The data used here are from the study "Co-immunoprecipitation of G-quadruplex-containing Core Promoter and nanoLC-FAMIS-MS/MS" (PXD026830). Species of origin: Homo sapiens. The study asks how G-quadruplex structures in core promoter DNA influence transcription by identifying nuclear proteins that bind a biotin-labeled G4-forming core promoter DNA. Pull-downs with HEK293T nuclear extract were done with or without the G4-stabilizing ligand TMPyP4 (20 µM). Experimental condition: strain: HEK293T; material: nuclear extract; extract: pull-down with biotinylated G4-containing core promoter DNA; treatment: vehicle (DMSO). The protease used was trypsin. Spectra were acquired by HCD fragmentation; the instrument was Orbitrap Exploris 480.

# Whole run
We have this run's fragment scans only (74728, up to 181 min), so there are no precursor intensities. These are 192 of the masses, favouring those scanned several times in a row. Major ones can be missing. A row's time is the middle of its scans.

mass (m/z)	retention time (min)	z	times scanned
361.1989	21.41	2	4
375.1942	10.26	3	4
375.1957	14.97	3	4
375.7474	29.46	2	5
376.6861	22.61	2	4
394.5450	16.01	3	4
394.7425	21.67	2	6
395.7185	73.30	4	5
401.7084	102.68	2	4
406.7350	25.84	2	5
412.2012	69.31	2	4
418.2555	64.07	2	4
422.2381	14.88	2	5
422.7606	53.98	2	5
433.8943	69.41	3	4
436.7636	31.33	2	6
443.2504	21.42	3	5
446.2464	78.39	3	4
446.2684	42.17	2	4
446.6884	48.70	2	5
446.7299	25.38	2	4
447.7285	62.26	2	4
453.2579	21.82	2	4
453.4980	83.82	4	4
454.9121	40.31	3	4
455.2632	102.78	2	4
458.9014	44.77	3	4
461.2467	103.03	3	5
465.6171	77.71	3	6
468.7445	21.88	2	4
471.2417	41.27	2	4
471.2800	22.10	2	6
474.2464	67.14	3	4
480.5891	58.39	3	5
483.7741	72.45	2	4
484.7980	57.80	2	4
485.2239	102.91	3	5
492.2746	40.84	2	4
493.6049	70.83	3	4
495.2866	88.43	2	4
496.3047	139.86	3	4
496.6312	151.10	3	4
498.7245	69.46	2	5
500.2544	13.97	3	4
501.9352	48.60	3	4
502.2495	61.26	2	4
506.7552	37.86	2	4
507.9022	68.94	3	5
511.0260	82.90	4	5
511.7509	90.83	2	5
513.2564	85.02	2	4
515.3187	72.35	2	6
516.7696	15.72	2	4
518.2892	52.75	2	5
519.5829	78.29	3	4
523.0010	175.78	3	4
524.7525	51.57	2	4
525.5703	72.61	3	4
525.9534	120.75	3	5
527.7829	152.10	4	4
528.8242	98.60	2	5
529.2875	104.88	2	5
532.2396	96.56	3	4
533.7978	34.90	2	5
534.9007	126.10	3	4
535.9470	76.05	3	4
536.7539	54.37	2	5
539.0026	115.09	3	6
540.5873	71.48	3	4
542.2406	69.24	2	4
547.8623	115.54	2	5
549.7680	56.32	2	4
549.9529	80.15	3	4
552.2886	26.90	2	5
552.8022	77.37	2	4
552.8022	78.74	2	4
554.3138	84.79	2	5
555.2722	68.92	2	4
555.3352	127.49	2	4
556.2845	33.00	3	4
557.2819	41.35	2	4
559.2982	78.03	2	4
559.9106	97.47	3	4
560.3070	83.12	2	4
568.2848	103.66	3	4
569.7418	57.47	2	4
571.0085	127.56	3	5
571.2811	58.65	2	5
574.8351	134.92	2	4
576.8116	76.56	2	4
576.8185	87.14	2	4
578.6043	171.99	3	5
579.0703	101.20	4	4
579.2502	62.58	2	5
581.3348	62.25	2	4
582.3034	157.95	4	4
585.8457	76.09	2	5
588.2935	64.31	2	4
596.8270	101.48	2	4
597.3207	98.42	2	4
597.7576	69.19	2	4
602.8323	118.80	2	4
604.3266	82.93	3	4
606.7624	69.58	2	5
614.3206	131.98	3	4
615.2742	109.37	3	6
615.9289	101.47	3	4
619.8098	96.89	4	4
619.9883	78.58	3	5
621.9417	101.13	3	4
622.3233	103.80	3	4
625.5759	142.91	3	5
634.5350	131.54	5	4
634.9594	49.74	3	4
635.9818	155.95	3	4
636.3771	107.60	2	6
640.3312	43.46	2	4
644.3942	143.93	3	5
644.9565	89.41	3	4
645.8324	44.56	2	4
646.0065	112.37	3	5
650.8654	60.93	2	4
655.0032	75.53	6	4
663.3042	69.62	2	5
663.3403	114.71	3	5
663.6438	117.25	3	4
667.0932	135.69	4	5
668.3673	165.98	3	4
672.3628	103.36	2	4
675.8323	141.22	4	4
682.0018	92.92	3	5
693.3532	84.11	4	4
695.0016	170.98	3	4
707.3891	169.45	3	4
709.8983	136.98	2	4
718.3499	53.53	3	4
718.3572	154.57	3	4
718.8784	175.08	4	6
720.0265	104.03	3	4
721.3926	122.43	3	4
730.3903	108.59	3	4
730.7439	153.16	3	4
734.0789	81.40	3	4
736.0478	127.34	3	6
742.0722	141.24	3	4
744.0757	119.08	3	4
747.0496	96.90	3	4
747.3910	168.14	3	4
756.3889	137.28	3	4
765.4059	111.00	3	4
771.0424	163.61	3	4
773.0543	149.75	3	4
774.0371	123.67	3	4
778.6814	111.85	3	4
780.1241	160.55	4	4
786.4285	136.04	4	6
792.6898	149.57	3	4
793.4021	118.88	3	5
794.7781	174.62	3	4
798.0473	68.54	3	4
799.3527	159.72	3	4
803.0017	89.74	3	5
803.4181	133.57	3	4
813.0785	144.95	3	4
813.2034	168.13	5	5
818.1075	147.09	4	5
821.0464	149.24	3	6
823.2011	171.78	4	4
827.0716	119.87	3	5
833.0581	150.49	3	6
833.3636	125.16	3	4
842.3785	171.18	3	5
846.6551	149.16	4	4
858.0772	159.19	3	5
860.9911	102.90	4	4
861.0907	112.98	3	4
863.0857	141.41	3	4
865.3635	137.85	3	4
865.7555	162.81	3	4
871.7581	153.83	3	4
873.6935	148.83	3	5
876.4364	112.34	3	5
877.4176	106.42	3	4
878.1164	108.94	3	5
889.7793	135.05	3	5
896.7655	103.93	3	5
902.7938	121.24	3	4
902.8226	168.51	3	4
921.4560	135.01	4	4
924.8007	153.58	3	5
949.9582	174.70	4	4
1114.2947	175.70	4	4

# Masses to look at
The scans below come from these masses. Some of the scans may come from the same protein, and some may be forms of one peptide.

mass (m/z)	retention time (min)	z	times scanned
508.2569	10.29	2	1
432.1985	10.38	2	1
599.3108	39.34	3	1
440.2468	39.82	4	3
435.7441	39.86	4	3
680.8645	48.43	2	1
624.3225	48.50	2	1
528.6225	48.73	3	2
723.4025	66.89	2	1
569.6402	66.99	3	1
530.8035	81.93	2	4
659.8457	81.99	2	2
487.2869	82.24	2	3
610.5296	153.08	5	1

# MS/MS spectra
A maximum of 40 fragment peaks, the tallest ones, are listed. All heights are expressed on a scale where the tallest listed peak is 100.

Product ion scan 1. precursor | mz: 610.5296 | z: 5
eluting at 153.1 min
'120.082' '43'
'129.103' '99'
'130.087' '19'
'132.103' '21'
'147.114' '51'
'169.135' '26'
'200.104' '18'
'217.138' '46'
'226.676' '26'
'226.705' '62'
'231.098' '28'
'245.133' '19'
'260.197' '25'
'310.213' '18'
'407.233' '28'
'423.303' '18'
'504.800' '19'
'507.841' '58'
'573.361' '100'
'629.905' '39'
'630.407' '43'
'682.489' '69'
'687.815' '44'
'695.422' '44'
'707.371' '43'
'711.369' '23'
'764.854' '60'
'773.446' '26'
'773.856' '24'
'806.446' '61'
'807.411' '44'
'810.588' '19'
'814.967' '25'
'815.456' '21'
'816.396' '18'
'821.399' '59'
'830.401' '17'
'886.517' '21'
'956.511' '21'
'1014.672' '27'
Peak annotations:
m/z 147.114: y1
m/z 260.197: y2
m/z 682.489: y6
m/z 810.588: y7
m/z 1014.672: y9
m/z 507.841: y9²⁺
m/z 573.361: y10²⁺
m/z 629.905: y11²⁺
m/z 695.422: y12²⁺
m/z 886.517: y16²⁺
m/z 773.446: y20³⁺
m/z 773.856: b13²⁺
m/z 830.401: b14²⁺
m/z 129.103: y1-H2O
m/z 130.087: y1-NH3
m/z 687.815: b11-H2O²⁺
m/z 764.854: b13-H2O²⁺
m/z 821.399: b14-H2O²⁺
m/z 231.098: a2
m/z 217.138: internal LM-CO
m/z 245.133: internal LM
m/z 310.213: internal PLV
m/z 120.082: immonium F
m/z 630.407: y11²⁺ isotope
Assignment: EETEELKRFDDPGLMLMGFKPLVLLK (probable, 90%)
Protein: X-ray repair cross-complementing protein 6 (XRCC6, P12956)

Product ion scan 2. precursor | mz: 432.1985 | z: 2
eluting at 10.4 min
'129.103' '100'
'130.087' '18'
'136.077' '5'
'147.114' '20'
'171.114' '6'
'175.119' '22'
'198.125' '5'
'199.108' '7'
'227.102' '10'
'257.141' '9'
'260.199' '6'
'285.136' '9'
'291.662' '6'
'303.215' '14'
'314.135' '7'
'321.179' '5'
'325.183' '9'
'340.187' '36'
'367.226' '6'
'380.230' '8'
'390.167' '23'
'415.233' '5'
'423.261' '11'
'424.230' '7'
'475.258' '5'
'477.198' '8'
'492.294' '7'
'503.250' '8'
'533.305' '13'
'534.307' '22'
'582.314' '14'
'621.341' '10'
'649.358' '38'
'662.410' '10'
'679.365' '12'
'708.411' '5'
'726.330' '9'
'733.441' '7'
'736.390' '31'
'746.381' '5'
Peak annotations:
m/z 147.114: y1
m/z 321.179: y3
m/z 726.330: y6
m/z 285.136: b2
m/z 129.103: y1-H2O
m/z 130.087: y1-NH3
m/z 257.141: a2
Assignment: HFEESSK (possible, 45%)
Protein: X-ray repair cross-complementing protein 6 (XRCC6, P12956), if the peptide is right

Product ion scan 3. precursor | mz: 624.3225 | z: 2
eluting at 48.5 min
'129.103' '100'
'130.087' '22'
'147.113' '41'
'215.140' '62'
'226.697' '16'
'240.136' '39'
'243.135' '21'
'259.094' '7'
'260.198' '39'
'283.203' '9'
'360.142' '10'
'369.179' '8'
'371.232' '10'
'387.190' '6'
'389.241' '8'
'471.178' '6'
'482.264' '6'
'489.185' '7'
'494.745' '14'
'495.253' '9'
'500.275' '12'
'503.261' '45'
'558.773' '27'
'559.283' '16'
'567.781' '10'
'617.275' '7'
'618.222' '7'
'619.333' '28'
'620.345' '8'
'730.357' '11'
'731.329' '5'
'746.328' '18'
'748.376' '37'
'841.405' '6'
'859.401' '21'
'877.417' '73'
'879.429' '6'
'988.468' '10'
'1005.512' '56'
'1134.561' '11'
Peak annotations:
m/z 147.113: y1
m/z 260.198: y2
m/z 389.241: y3
m/z 619.333: y5
m/z 748.376: y6
m/z 877.417: y7
m/z 1005.512: y8
m/z 503.261: y8²⁺
m/z 1134.561: y9
m/z 567.781: y9²⁺
m/z 243.135: b2
m/z 371.232: b3
m/z 500.275: b4
m/z 859.401: b7
m/z 129.103: y1-H2O
m/z 130.087: y1-NH3
m/z 494.745: y8-NH3²⁺
m/z 558.773: y9-H2O²⁺
m/z 482.264: b4-H2O
m/z 841.405: b7-H2O
m/z 215.140: a2
m/z 259.094: internal EE
m/z 360.142: internal EET
m/z 369.179: internal EKE-H2O
m/z 387.190: internal EKE
m/z 489.185: internal EETE
Assignment: LEKEETEELK (confident, 99%)
Protein: X-ray repair cross-complementing protein 6 (XRCC6, P12956)

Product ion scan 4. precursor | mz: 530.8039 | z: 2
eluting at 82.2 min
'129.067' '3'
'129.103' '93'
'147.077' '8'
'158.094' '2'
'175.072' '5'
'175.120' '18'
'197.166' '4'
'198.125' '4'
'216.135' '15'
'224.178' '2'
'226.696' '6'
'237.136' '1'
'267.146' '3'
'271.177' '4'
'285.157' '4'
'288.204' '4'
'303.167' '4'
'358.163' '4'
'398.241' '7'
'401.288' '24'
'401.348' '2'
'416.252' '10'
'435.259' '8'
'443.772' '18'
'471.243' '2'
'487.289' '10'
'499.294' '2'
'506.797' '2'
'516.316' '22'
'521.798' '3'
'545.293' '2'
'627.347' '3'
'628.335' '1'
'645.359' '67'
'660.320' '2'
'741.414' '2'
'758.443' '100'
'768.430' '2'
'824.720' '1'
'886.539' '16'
Peak annotations:
m/z 175.120: y1
m/z 288.204: y2
m/z 401.288: y3
m/z 516.316: y4
m/z 645.359: y5
m/z 758.443: y6
m/z 886.539: y7
m/z 443.772: y7²⁺
m/z 487.289: y8²⁺
m/z 175.072: b2
m/z 303.167: b3
m/z 416.252: b4
m/z 545.293: b5
m/z 660.320: b6
m/z 158.094: y1-NH3
m/z 271.177: y2-NH3
m/z 499.294: y4-NH3
m/z 627.347: y5-H2O
m/z 628.335: y5-NH3
m/z 741.414: y6-NH3
m/z 435.259: y7-NH3²⁺
m/z 285.157: b3-H2O
m/z 398.241: b4-H2O
m/z 147.077: a2
m/z 521.798: p-H2O²⁺
m/z 198.125: internal SK-H2O
m/z 216.135: internal SK
m/z 358.163: internal LED
m/z 471.243: internal LEDL
Assignment: SSKLEDLLR (confident, 99%)
Protein: X-ray repair cross-complementing protein 6 (XRCC6, P12956)

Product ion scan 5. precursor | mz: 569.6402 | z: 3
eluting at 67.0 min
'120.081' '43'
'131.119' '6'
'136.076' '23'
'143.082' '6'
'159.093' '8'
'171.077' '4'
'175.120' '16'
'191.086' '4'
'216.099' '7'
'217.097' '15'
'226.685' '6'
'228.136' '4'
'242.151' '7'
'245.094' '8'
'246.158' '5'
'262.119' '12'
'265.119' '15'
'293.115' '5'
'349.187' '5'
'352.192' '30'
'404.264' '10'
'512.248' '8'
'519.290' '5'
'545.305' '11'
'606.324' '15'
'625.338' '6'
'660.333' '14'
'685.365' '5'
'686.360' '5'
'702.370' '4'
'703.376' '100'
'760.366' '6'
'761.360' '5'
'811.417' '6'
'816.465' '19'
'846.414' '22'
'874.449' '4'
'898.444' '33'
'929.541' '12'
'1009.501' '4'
Peak annotations:
m/z 175.120: y1
m/z 404.264: y3
m/z 519.290: y4
m/z 606.324: y5
m/z 703.376: y6
m/z 352.192: y6²⁺
m/z 816.465: y7
m/z 929.541: y8
m/z 262.119: b2
m/z 685.365: y6-H2O
m/z 245.094: b2-NH3
m/z 760.366: b8-H2O
m/z 216.099: internal NT
m/z 228.136: internal GGL
m/z 120.081: immonium F
Assignment: FNTSTGGLLLPSDTKR (confident, 99%)
Protein: X-ray repair cross-complementing protein 6 (XRCC6, P12956)

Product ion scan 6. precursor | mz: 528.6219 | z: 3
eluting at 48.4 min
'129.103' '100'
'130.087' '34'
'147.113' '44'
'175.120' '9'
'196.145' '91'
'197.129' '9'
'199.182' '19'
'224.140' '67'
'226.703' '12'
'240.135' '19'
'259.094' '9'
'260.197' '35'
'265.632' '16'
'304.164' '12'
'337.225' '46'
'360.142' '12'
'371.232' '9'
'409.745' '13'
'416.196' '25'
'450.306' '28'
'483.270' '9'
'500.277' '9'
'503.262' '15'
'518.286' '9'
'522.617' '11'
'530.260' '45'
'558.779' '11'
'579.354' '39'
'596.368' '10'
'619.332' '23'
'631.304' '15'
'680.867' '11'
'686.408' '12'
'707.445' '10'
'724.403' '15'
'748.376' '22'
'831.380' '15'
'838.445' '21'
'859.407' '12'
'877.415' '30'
Compared with scan 3, the neutral mass is about 336.21 Da heavier. The peaks in common include that scan's y1, y2, y5, y6, y7 and y8²⁺. Moved by the same mass: that scan's b2 to 579.354 (b5 here), b3 to 707.445 (b6 here).
Peak annotations:
m/z 147.113: y1
m/z 260.197: y2
m/z 518.286: y4
m/z 619.332: y5
m/z 748.376: y6
m/z 877.415: y7
m/z 503.262: y8²⁺
m/z 558.779: y9²⁺
m/z 579.354: b5
m/z 707.445: b6
m/z 483.270: b8²⁺
m/z 129.103: y1-H2O
m/z 130.087: y1-NH3
m/z 371.232: y3-H2O
m/z 500.277: y4-H2O
m/z 859.407: y7-H2O
m/z 224.140: b2-H2O
m/z 337.225: b3-H2O
m/z 450.306: b4-H2O
m/z 409.745: b7-H2O²⁺
m/z 522.617: p-H2O³⁺
m/z 240.135: internal E[Dehydrated]K
m/z 259.094: internal EE
m/z 360.142: internal EET
Assignment: QIILE[Dehydrated]KEETEELK (likely, 65%)
Protein: X-ray repair cross-complementing protein 6 (XRCC6, P12956), if the peptide is right

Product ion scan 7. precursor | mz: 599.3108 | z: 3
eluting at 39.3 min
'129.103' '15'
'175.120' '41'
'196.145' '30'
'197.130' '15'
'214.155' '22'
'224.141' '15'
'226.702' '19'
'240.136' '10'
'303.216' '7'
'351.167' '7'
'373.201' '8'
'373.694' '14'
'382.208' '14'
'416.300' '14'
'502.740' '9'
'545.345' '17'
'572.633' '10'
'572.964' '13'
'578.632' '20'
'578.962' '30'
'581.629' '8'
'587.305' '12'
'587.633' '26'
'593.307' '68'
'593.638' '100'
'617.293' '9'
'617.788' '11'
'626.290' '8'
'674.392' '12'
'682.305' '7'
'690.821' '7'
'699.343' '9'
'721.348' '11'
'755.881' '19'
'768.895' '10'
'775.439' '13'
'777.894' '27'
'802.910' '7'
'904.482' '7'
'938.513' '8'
Peak annotations:
m/z 175.120: y1
m/z 303.216: y2
m/z 416.300: y3
m/z 545.345: y4
m/z 674.392: y5
m/z 775.439: y6
m/z 904.482: y7
m/z 721.348: y11²⁺
m/z 777.894: y12²⁺
m/z 382.208: b6²⁺
m/z 626.290: b10²⁺
m/z 690.821: b11²⁺
m/z 768.895: y12-H2O²⁺
m/z 224.141: b2-H2O
m/z 373.201: b6-H2O²⁺
m/z 373.694: b6-NH3²⁺
m/z 502.740: b8-NH3²⁺
m/z 617.293: b10-H2O²⁺
m/z 617.788: b10-NH3²⁺
m/z 682.305: b11-NH3²⁺
m/z 802.910: b13-NH3²⁺
m/z 214.155: a2
m/z 593.307: p-H2O³⁺
m/z 593.638: p-NH3³⁺
Assignment: QIILEKEETEELKR + a potassium ion in place of a proton (+37.956 Da) (site open) (probable, 90%)
Protein: X-ray repair cross-complementing protein 6 (XRCC6, P12956)

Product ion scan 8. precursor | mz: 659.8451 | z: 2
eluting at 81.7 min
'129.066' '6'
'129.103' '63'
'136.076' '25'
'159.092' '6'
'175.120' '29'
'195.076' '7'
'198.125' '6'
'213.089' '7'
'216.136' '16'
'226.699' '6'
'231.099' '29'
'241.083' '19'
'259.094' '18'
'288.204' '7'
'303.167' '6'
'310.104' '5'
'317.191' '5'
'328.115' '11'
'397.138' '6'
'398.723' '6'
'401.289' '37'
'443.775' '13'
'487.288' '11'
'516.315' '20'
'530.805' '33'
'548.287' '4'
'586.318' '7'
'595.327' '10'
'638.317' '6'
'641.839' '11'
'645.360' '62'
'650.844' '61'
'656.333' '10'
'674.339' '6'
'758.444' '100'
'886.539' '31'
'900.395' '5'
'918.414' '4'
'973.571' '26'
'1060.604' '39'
Against scan 4, this peptide measures about 258.08 Da heavier. Recurring here: scan 4's y2, y3, y4, y5, y6, y7, y7²⁺ and y8²⁺. Shifted by that mass: scan 4's b4 to 674.339 (b6 here), b6 to 918.414 (b8 here).
Peak annotations:
m/z 175.120: y1
m/z 288.204: y2
m/z 401.289: y3
m/z 516.315: y4
m/z 645.360: y5
m/z 758.444: y6
m/z 886.539: y7
m/z 443.775: y7²⁺
m/z 973.571: y8
m/z 487.288: y8²⁺
m/z 1060.604: y9
m/z 530.805: y9²⁺
m/z 595.327: y10²⁺
m/z 259.094: b2
m/z 674.339: b6
m/z 918.414: b8
m/z 586.318: y10-H2O²⁺
m/z 241.083: b2-H2O
m/z 328.115: b3-H2O
m/z 656.333: b6-H2O
m/z 900.395: b8-H2O
m/z 231.099: a2
m/z 650.844: p-H2O²⁺
m/z 198.125: internal SK-H2O
m/z 216.136: internal SK
m/z 303.167: internal SSK
Assignment: EESSKLEDLLR (confident, 99%)
Protein: X-ray repair cross-complementing protein 6 (XRCC6, P12956)

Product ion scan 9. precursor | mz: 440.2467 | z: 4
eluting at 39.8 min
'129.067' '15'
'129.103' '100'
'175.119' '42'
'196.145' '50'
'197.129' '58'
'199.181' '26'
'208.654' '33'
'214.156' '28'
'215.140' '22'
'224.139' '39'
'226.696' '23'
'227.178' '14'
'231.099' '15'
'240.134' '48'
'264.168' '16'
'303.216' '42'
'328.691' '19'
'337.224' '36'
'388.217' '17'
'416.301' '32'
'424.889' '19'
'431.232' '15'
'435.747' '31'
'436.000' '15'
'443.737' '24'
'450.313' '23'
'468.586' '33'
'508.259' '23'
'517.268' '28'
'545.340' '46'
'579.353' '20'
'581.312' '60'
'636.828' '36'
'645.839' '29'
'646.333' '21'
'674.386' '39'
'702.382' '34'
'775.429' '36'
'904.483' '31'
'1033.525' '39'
Relative to scan 7, this peptide measures about 37.95 Da lighter. The peaks in common include that scan's y1, y2, y3, y4, y5, y6 and y7. Moved by the same mass, divided by the ion's charge: scan 7's y11²⁺ to 702.382.
Peak annotations:
m/z 175.119: y1
m/z 303.216: y2
m/z 416.301: y3
m/z 208.654: y3²⁺
m/z 545.340: y4
m/z 674.386: y5
m/z 775.429: y6
m/z 388.217: y6²⁺
m/z 904.483: y7
m/z 1033.525: y8
m/z 517.268: y8²⁺
m/z 581.312: y9²⁺
m/z 645.839: y10²⁺
m/z 702.382: y11²⁺
m/z 468.586: y11³⁺
m/z 264.168: y4-H2O²⁺
m/z 328.691: y5-H2O²⁺
m/z 443.737: y7-H2O²⁺
m/z 508.259: y8-H2O²⁺
m/z 636.828: y10-H2O²⁺
m/z 224.139: b2-H2O
m/z 337.224: b3-H2O
m/z 450.313: b4-H2O
m/z 579.353: b5-H2O
m/z 214.156: a2
m/z 435.747: p-H2O⁴⁺
m/z 436.000: p-NH3⁴⁺
m/z 199.181: internal II-CO
m/z 227.178: internal II
m/z 231.099: internal ET
Assignment: QIILEKEETEELKR (confident, 99%)
Protein: X-ray repair cross-complementing protein 6 (XRCC6, P12956)

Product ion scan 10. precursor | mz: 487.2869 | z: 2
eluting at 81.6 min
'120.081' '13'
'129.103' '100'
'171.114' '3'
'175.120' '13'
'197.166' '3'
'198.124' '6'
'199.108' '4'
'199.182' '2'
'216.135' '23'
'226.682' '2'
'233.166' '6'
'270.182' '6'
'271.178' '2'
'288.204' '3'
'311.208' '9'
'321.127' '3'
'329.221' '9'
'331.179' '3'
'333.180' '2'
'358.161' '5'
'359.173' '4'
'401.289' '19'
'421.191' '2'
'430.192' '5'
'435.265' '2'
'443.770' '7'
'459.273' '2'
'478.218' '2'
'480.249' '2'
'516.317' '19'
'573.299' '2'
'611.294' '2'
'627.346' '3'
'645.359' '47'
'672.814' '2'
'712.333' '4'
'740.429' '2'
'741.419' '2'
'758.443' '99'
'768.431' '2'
Compared with scan 4, the neutral mass is about 87.03 Da lighter. Shared peaks include scan 4's y1, y2, y3, y4, y5, y6 and y7²⁺. Moved by the same mass: scan 4's b3 to 216.135 (b2 here), b4 to 329.221 (b3 here).
Peak annotations:
m/z 175.120: y1
m/z 288.204: y2
m/z 401.289: y3
m/z 516.317: y4
m/z 645.359: y5
m/z 758.443: y6
m/z 443.770: y7²⁺
m/z 216.135: b2
m/z 329.221: b3
m/z 271.178: y2-NH3
m/z 627.346: y5-H2O
m/z 740.429: y6-H2O
m/z 741.419: y6-NH3
m/z 435.265: y7-NH3²⁺
m/z 198.124: b2-H2O
m/z 199.108: b2-NH3
m/z 311.208: b3-H2O
m/z 358.161: internal LED
Assignment: SKLEDLLR (confident, 99%)
Protein: X-ray repair cross-complementing protein 6 (XRCC6, P12956)

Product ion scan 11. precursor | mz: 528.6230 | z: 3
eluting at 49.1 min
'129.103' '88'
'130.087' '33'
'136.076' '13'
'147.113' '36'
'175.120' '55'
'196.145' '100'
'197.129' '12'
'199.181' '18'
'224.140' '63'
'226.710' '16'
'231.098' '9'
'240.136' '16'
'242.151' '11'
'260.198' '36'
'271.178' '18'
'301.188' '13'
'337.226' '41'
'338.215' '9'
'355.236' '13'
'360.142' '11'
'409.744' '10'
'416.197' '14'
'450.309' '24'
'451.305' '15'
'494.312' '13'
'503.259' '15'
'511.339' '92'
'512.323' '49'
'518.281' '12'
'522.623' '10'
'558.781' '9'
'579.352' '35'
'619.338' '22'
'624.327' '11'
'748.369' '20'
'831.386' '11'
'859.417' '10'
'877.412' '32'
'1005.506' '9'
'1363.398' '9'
Against scan 3, this peptide measures about 336.22 Da heavier. Shared peaks include that scan's y1, y2, y5, y6, y7, y8 and y8²⁺. Shifted by that mass: that scan's b2 to 579.352 (b5 here).
Peak annotations:
m/z 147.113: y1
m/z 260.198: y2
m/z 518.281: y4
m/z 619.338: y5
m/z 748.369: y6
m/z 877.412: y7
m/z 1005.506: y8
m/z 503.259: y8²⁺
m/z 558.781: y9²⁺
m/z 242.151: b2
m/z 355.236: b3
m/z 579.352: b5
m/z 129.103: y1-H2O
m/z 130.087: y1-NH3
m/z 859.417: y7-H2O
m/z 224.140: b2-H2O
m/z 337.226: b3-H2O
m/z 450.309: b4-H2O
m/z 409.744: b7-H2O²⁺
m/z 522.623: p-H2O³⁺
m/z 231.098: internal ET
m/z 240.136: internal E[Dehydrated]K
m/z 360.142: internal EET
Assignment: QIILE[Dehydrated]KEETEELK (probable, 90%)
Protein: X-ray repair cross-complementing protein 6 (XRCC6, P12956)

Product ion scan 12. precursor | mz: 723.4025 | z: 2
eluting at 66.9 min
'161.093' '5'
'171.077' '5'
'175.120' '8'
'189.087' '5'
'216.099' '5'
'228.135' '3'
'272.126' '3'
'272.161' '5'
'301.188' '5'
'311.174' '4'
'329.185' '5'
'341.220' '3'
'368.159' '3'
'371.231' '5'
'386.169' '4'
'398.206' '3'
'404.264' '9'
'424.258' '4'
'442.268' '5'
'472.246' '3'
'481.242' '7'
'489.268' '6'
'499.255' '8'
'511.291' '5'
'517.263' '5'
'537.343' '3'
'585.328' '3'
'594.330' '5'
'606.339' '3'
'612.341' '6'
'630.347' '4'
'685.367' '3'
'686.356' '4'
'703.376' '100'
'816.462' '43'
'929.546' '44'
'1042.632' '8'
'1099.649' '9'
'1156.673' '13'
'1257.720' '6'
Relative to scan 5, the neutral mass is about 261.11 Da lighter. The peaks in common include that scan's y1, y3, y6, y7 and y8.
Peak annotations:
m/z 175.120: y1
m/z 404.264: y3
m/z 703.376: y6
m/z 816.462: y7
m/z 929.546: y8
m/z 1042.632: y9
m/z 1099.649: y10
m/z 1156.673: y11
m/z 1257.720: y12
m/z 189.087: b2
m/z 517.263: b6
m/z 630.347: b7
m/z 685.367: y6-H2O
m/z 686.356: y6-NH3
m/z 171.077: b2-H2O
m/z 272.126: b3-H2O
m/z 386.169: b5-H2O
m/z 499.255: b6-H2O
m/z 612.341: b7-H2O
m/z 161.093: a2
m/z 489.268: a6
m/z 216.099: internal TGG
m/z 228.135: internal GGL
m/z 329.185: internal TGGL
m/z 341.220: internal GGLL
Assignment: TSTGGLLLPSDTKR (confident, 99%)
Protein: X-ray repair cross-complementing protein 6 (XRCC6, P12956)

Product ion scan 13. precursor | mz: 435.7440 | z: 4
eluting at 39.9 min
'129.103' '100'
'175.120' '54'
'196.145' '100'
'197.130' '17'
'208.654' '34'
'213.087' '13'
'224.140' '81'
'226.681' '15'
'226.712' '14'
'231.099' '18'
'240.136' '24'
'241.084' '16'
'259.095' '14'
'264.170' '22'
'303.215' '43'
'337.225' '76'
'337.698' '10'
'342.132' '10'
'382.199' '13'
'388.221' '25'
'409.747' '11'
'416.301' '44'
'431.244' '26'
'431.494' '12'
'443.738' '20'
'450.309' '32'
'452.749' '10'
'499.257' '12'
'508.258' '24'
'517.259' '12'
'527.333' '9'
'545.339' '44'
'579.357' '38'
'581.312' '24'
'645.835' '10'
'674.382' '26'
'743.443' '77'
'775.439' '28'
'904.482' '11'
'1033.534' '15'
Compared with scan 9, this peptide measures about 18.01 Da lighter. Recurring here: scan 9's y4, y5, y6, y6²⁺, y7, y8, y8²⁺ and y9²⁺.
Peak annotations:
m/z 175.120: y1
m/z 303.215: y2
m/z 416.301: y3
m/z 208.654: y3²⁺
m/z 545.339: y4
m/z 674.382: y5
m/z 337.698: y5²⁺
m/z 775.439: y6
m/z 388.221: y6²⁺
m/z 904.482: y7
m/z 452.749: y7²⁺
m/z 1033.534: y8
m/z 517.259: y8²⁺
m/z 581.312: y9²⁺
m/z 579.357: b5
m/z 527.333: y4-H2O
m/z 264.170: y4-H2O²⁺
m/z 443.738: y7-H2O²⁺
m/z 508.258: y8-H2O²⁺
m/z 224.140: b2-H2O
m/z 337.225: b3-H2O
m/z 450.309: b4-H2O
m/z 409.747: b7-H2O²⁺
m/z 431.244: p-H2O⁴⁺
m/z 431.494: p-NH3⁴⁺
m/z 213.087: internal ET-H2O
m/z 231.099: internal ET
m/z 240.136: internal E[Dehydrated]K
m/z 241.084: internal EE-H2O
m/z 259.095: internal EE
Assignment: QIILE[Dehydrated]KEETEELKR (possible, 55%) / QIILEKE[Dehydrated]ETEELKR (unlikely, 5%)
These differ only in where the modification sits.
Protein: X-ray repair cross-complementing protein 6 (XRCC6, P12956), if the peptide is right

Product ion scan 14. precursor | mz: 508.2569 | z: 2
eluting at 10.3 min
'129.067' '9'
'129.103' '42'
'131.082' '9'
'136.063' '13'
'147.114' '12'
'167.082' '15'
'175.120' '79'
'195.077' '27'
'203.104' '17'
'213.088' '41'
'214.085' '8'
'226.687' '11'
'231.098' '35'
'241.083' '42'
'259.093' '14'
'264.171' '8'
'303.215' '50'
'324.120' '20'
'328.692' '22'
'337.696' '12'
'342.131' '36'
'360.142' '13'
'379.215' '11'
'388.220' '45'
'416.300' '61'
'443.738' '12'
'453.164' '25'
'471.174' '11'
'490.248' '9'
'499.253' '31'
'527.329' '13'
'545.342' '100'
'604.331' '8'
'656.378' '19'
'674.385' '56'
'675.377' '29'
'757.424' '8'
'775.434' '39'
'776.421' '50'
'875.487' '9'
Against scan 9, the neutral mass is about 742.46 Da lighter. The peaks in common include scan 9's y1, y2, y3, y4, y5, y6 and y6²⁺.
Peak annotations:
m/z 175.120: y1
m/z 303.215: y2
m/z 416.300: y3
m/z 545.342: y4
m/z 674.385: y5
m/z 337.696: y5²⁺
m/z 775.434: y6
m/z 388.220: y6²⁺
m/z 443.738: y7²⁺
m/z 241.083: b2
m/z 342.131: b3
m/z 471.174: b4
m/z 527.329: y4-H2O
m/z 264.171: y4-H2O²⁺
m/z 656.378: y5-H2O
m/z 328.692: y5-H2O²⁺
m/z 757.424: y6-H2O
m/z 379.215: y6-H2O²⁺
m/z 324.120: b3-H2O
m/z 453.164: b4-H2O
m/z 213.088: a2
m/z 499.253: p-H2O²⁺
m/z 203.104: internal TE-CO
m/z 231.098: internal TE
m/z 259.093: internal EE
m/z 360.142: internal TEE
Assignment: EE[Dehydrated]TEELKR (likely, 65%) / EET[Dehydrated]EELKR (unlikely, 15%) / E[Dehydrated]ETEELKR (unlikely, 10%)
These differ only in where the modification sits.
Protein: X-ray repair cross-complementing protein 6 (XRCC6, P12956)

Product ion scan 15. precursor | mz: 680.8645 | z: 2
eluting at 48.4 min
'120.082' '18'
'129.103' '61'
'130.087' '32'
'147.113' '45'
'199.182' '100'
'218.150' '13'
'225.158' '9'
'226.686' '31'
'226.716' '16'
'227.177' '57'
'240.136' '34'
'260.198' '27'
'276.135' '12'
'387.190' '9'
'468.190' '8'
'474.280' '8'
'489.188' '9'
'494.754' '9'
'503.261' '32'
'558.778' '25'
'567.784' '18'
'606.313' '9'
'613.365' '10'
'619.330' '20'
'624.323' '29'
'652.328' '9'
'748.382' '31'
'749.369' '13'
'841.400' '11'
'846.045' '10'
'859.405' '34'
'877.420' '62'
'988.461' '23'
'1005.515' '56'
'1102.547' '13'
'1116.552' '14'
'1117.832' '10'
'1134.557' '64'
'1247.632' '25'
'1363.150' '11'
Compared with scan 3, this peptide measures about 113.08 Da heavier. Shared peaks include that scan's y2, y5, y6, y7, y8, y8²⁺, y9 and y9²⁺.
Peak annotations:
m/z 147.113: y1
m/z 260.198: y2
m/z 619.330: y5
m/z 748.382: y6
m/z 877.420: y7
m/z 1005.515: y8
m/z 503.261: y8²⁺
m/z 1134.557: y9
m/z 567.784: y9²⁺
m/z 1247.632: y10
m/z 624.323: y10²⁺
m/z 227.177: b2
m/z 129.103: y1-H2O
m/z 130.087: y1-NH3
m/z 859.405: y7-H2O
m/z 1116.552: y9-H2O
m/z 558.778: y9-H2O²⁺
m/z 199.182: a2
m/z 387.190: internal EKE
m/z 489.188: internal EETE
Assignment: ILEKEETEELK (confident, 99%)
Protein: X-ray repair cross-complementing protein 6 (XRCC6, P12956)

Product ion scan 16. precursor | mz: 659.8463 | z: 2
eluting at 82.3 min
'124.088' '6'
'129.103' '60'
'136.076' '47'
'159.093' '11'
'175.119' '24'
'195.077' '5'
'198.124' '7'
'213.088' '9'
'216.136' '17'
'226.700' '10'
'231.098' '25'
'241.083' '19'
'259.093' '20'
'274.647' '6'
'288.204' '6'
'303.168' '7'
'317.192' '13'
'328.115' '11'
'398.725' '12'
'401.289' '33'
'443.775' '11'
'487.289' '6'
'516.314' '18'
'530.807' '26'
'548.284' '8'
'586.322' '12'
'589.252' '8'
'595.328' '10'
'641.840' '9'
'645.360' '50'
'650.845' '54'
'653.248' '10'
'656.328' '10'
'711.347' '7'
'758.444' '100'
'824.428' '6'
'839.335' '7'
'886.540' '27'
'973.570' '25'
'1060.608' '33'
Same precursor as scan 8. Shared peaks include scan 8's y6, y7, y7²⁺, y8, y8²⁺, y9, y9²⁺ and y10²⁺.
Peak annotations:
m/z 175.119: y1
m/z 288.204: y2
m/z 401.289: y3
m/z 516.314: y4
m/z 645.360: y5
m/z 758.444: y6
m/z 886.540: y7
m/z 443.775: y7²⁺
m/z 973.570: y8
m/z 487.289: y8²⁺
m/z 1060.608: y9
m/z 530.807: y9²⁺
m/z 595.328: y10²⁺
m/z 259.093: b2
m/z 586.322: y10-H2O²⁺
m/z 241.083: b2-H2O
m/z 328.115: b3-H2O
m/z 656.328: b6-H2O
m/z 231.098: a2
m/z 650.845: p-H2O²⁺
m/z 198.124: internal SK-H2O
m/z 216.136: internal SK
m/z 303.168: internal SSK
Assignment: EESSKLEDLLR (confident, 99%)
Protein: X-ray repair cross-complementing protein 6 (XRCC6, P12956)

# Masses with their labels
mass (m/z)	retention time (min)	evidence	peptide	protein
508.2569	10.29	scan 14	EE[Dehydrated]TEELKR (site uncertain)	XRCC6
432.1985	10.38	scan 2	HFEESSK (only a guess)	XRCC6, if the peptide is right
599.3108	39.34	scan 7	QIILEKEETEELKR plus a potassium ion in place of a proton (+37.956 Da), site not determined	XRCC6
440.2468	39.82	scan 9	QIILEKEETEELKR	XRCC6
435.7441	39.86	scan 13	QIILE[Dehydrated]KEETEELKR (uncertain)	XRCC6, if the peptide is right
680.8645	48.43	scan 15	ILEKEETEELK	XRCC6
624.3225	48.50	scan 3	LEKEETEELK	XRCC6
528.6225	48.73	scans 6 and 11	QIILE[Dehydrated]KEETEELK	XRCC6
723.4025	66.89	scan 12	TSTGGLLLPSDTKR	XRCC6
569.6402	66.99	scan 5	FNTSTGGLLLPSDTKR	XRCC6
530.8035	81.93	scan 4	SSKLEDLLR	XRCC6
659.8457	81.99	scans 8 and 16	EESSKLEDLLR	XRCC6
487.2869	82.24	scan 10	SKLEDLLR	XRCC6
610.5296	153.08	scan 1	EETEELKRFDDPGLMLMGFKPLVLLK	XRCC6

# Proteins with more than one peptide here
- Scans 1, 3, 4, 5, 7, 8, 9, 10, 11, 12, 14, 15 and 16: 11 peptides of X-ray repair cross-complementing protein 6 (XRCC6, P12956). These scans cover residues 234-244, 303-318 and 326-357 of its 609 residues. Scans 2, 6 and 13 may belong here too.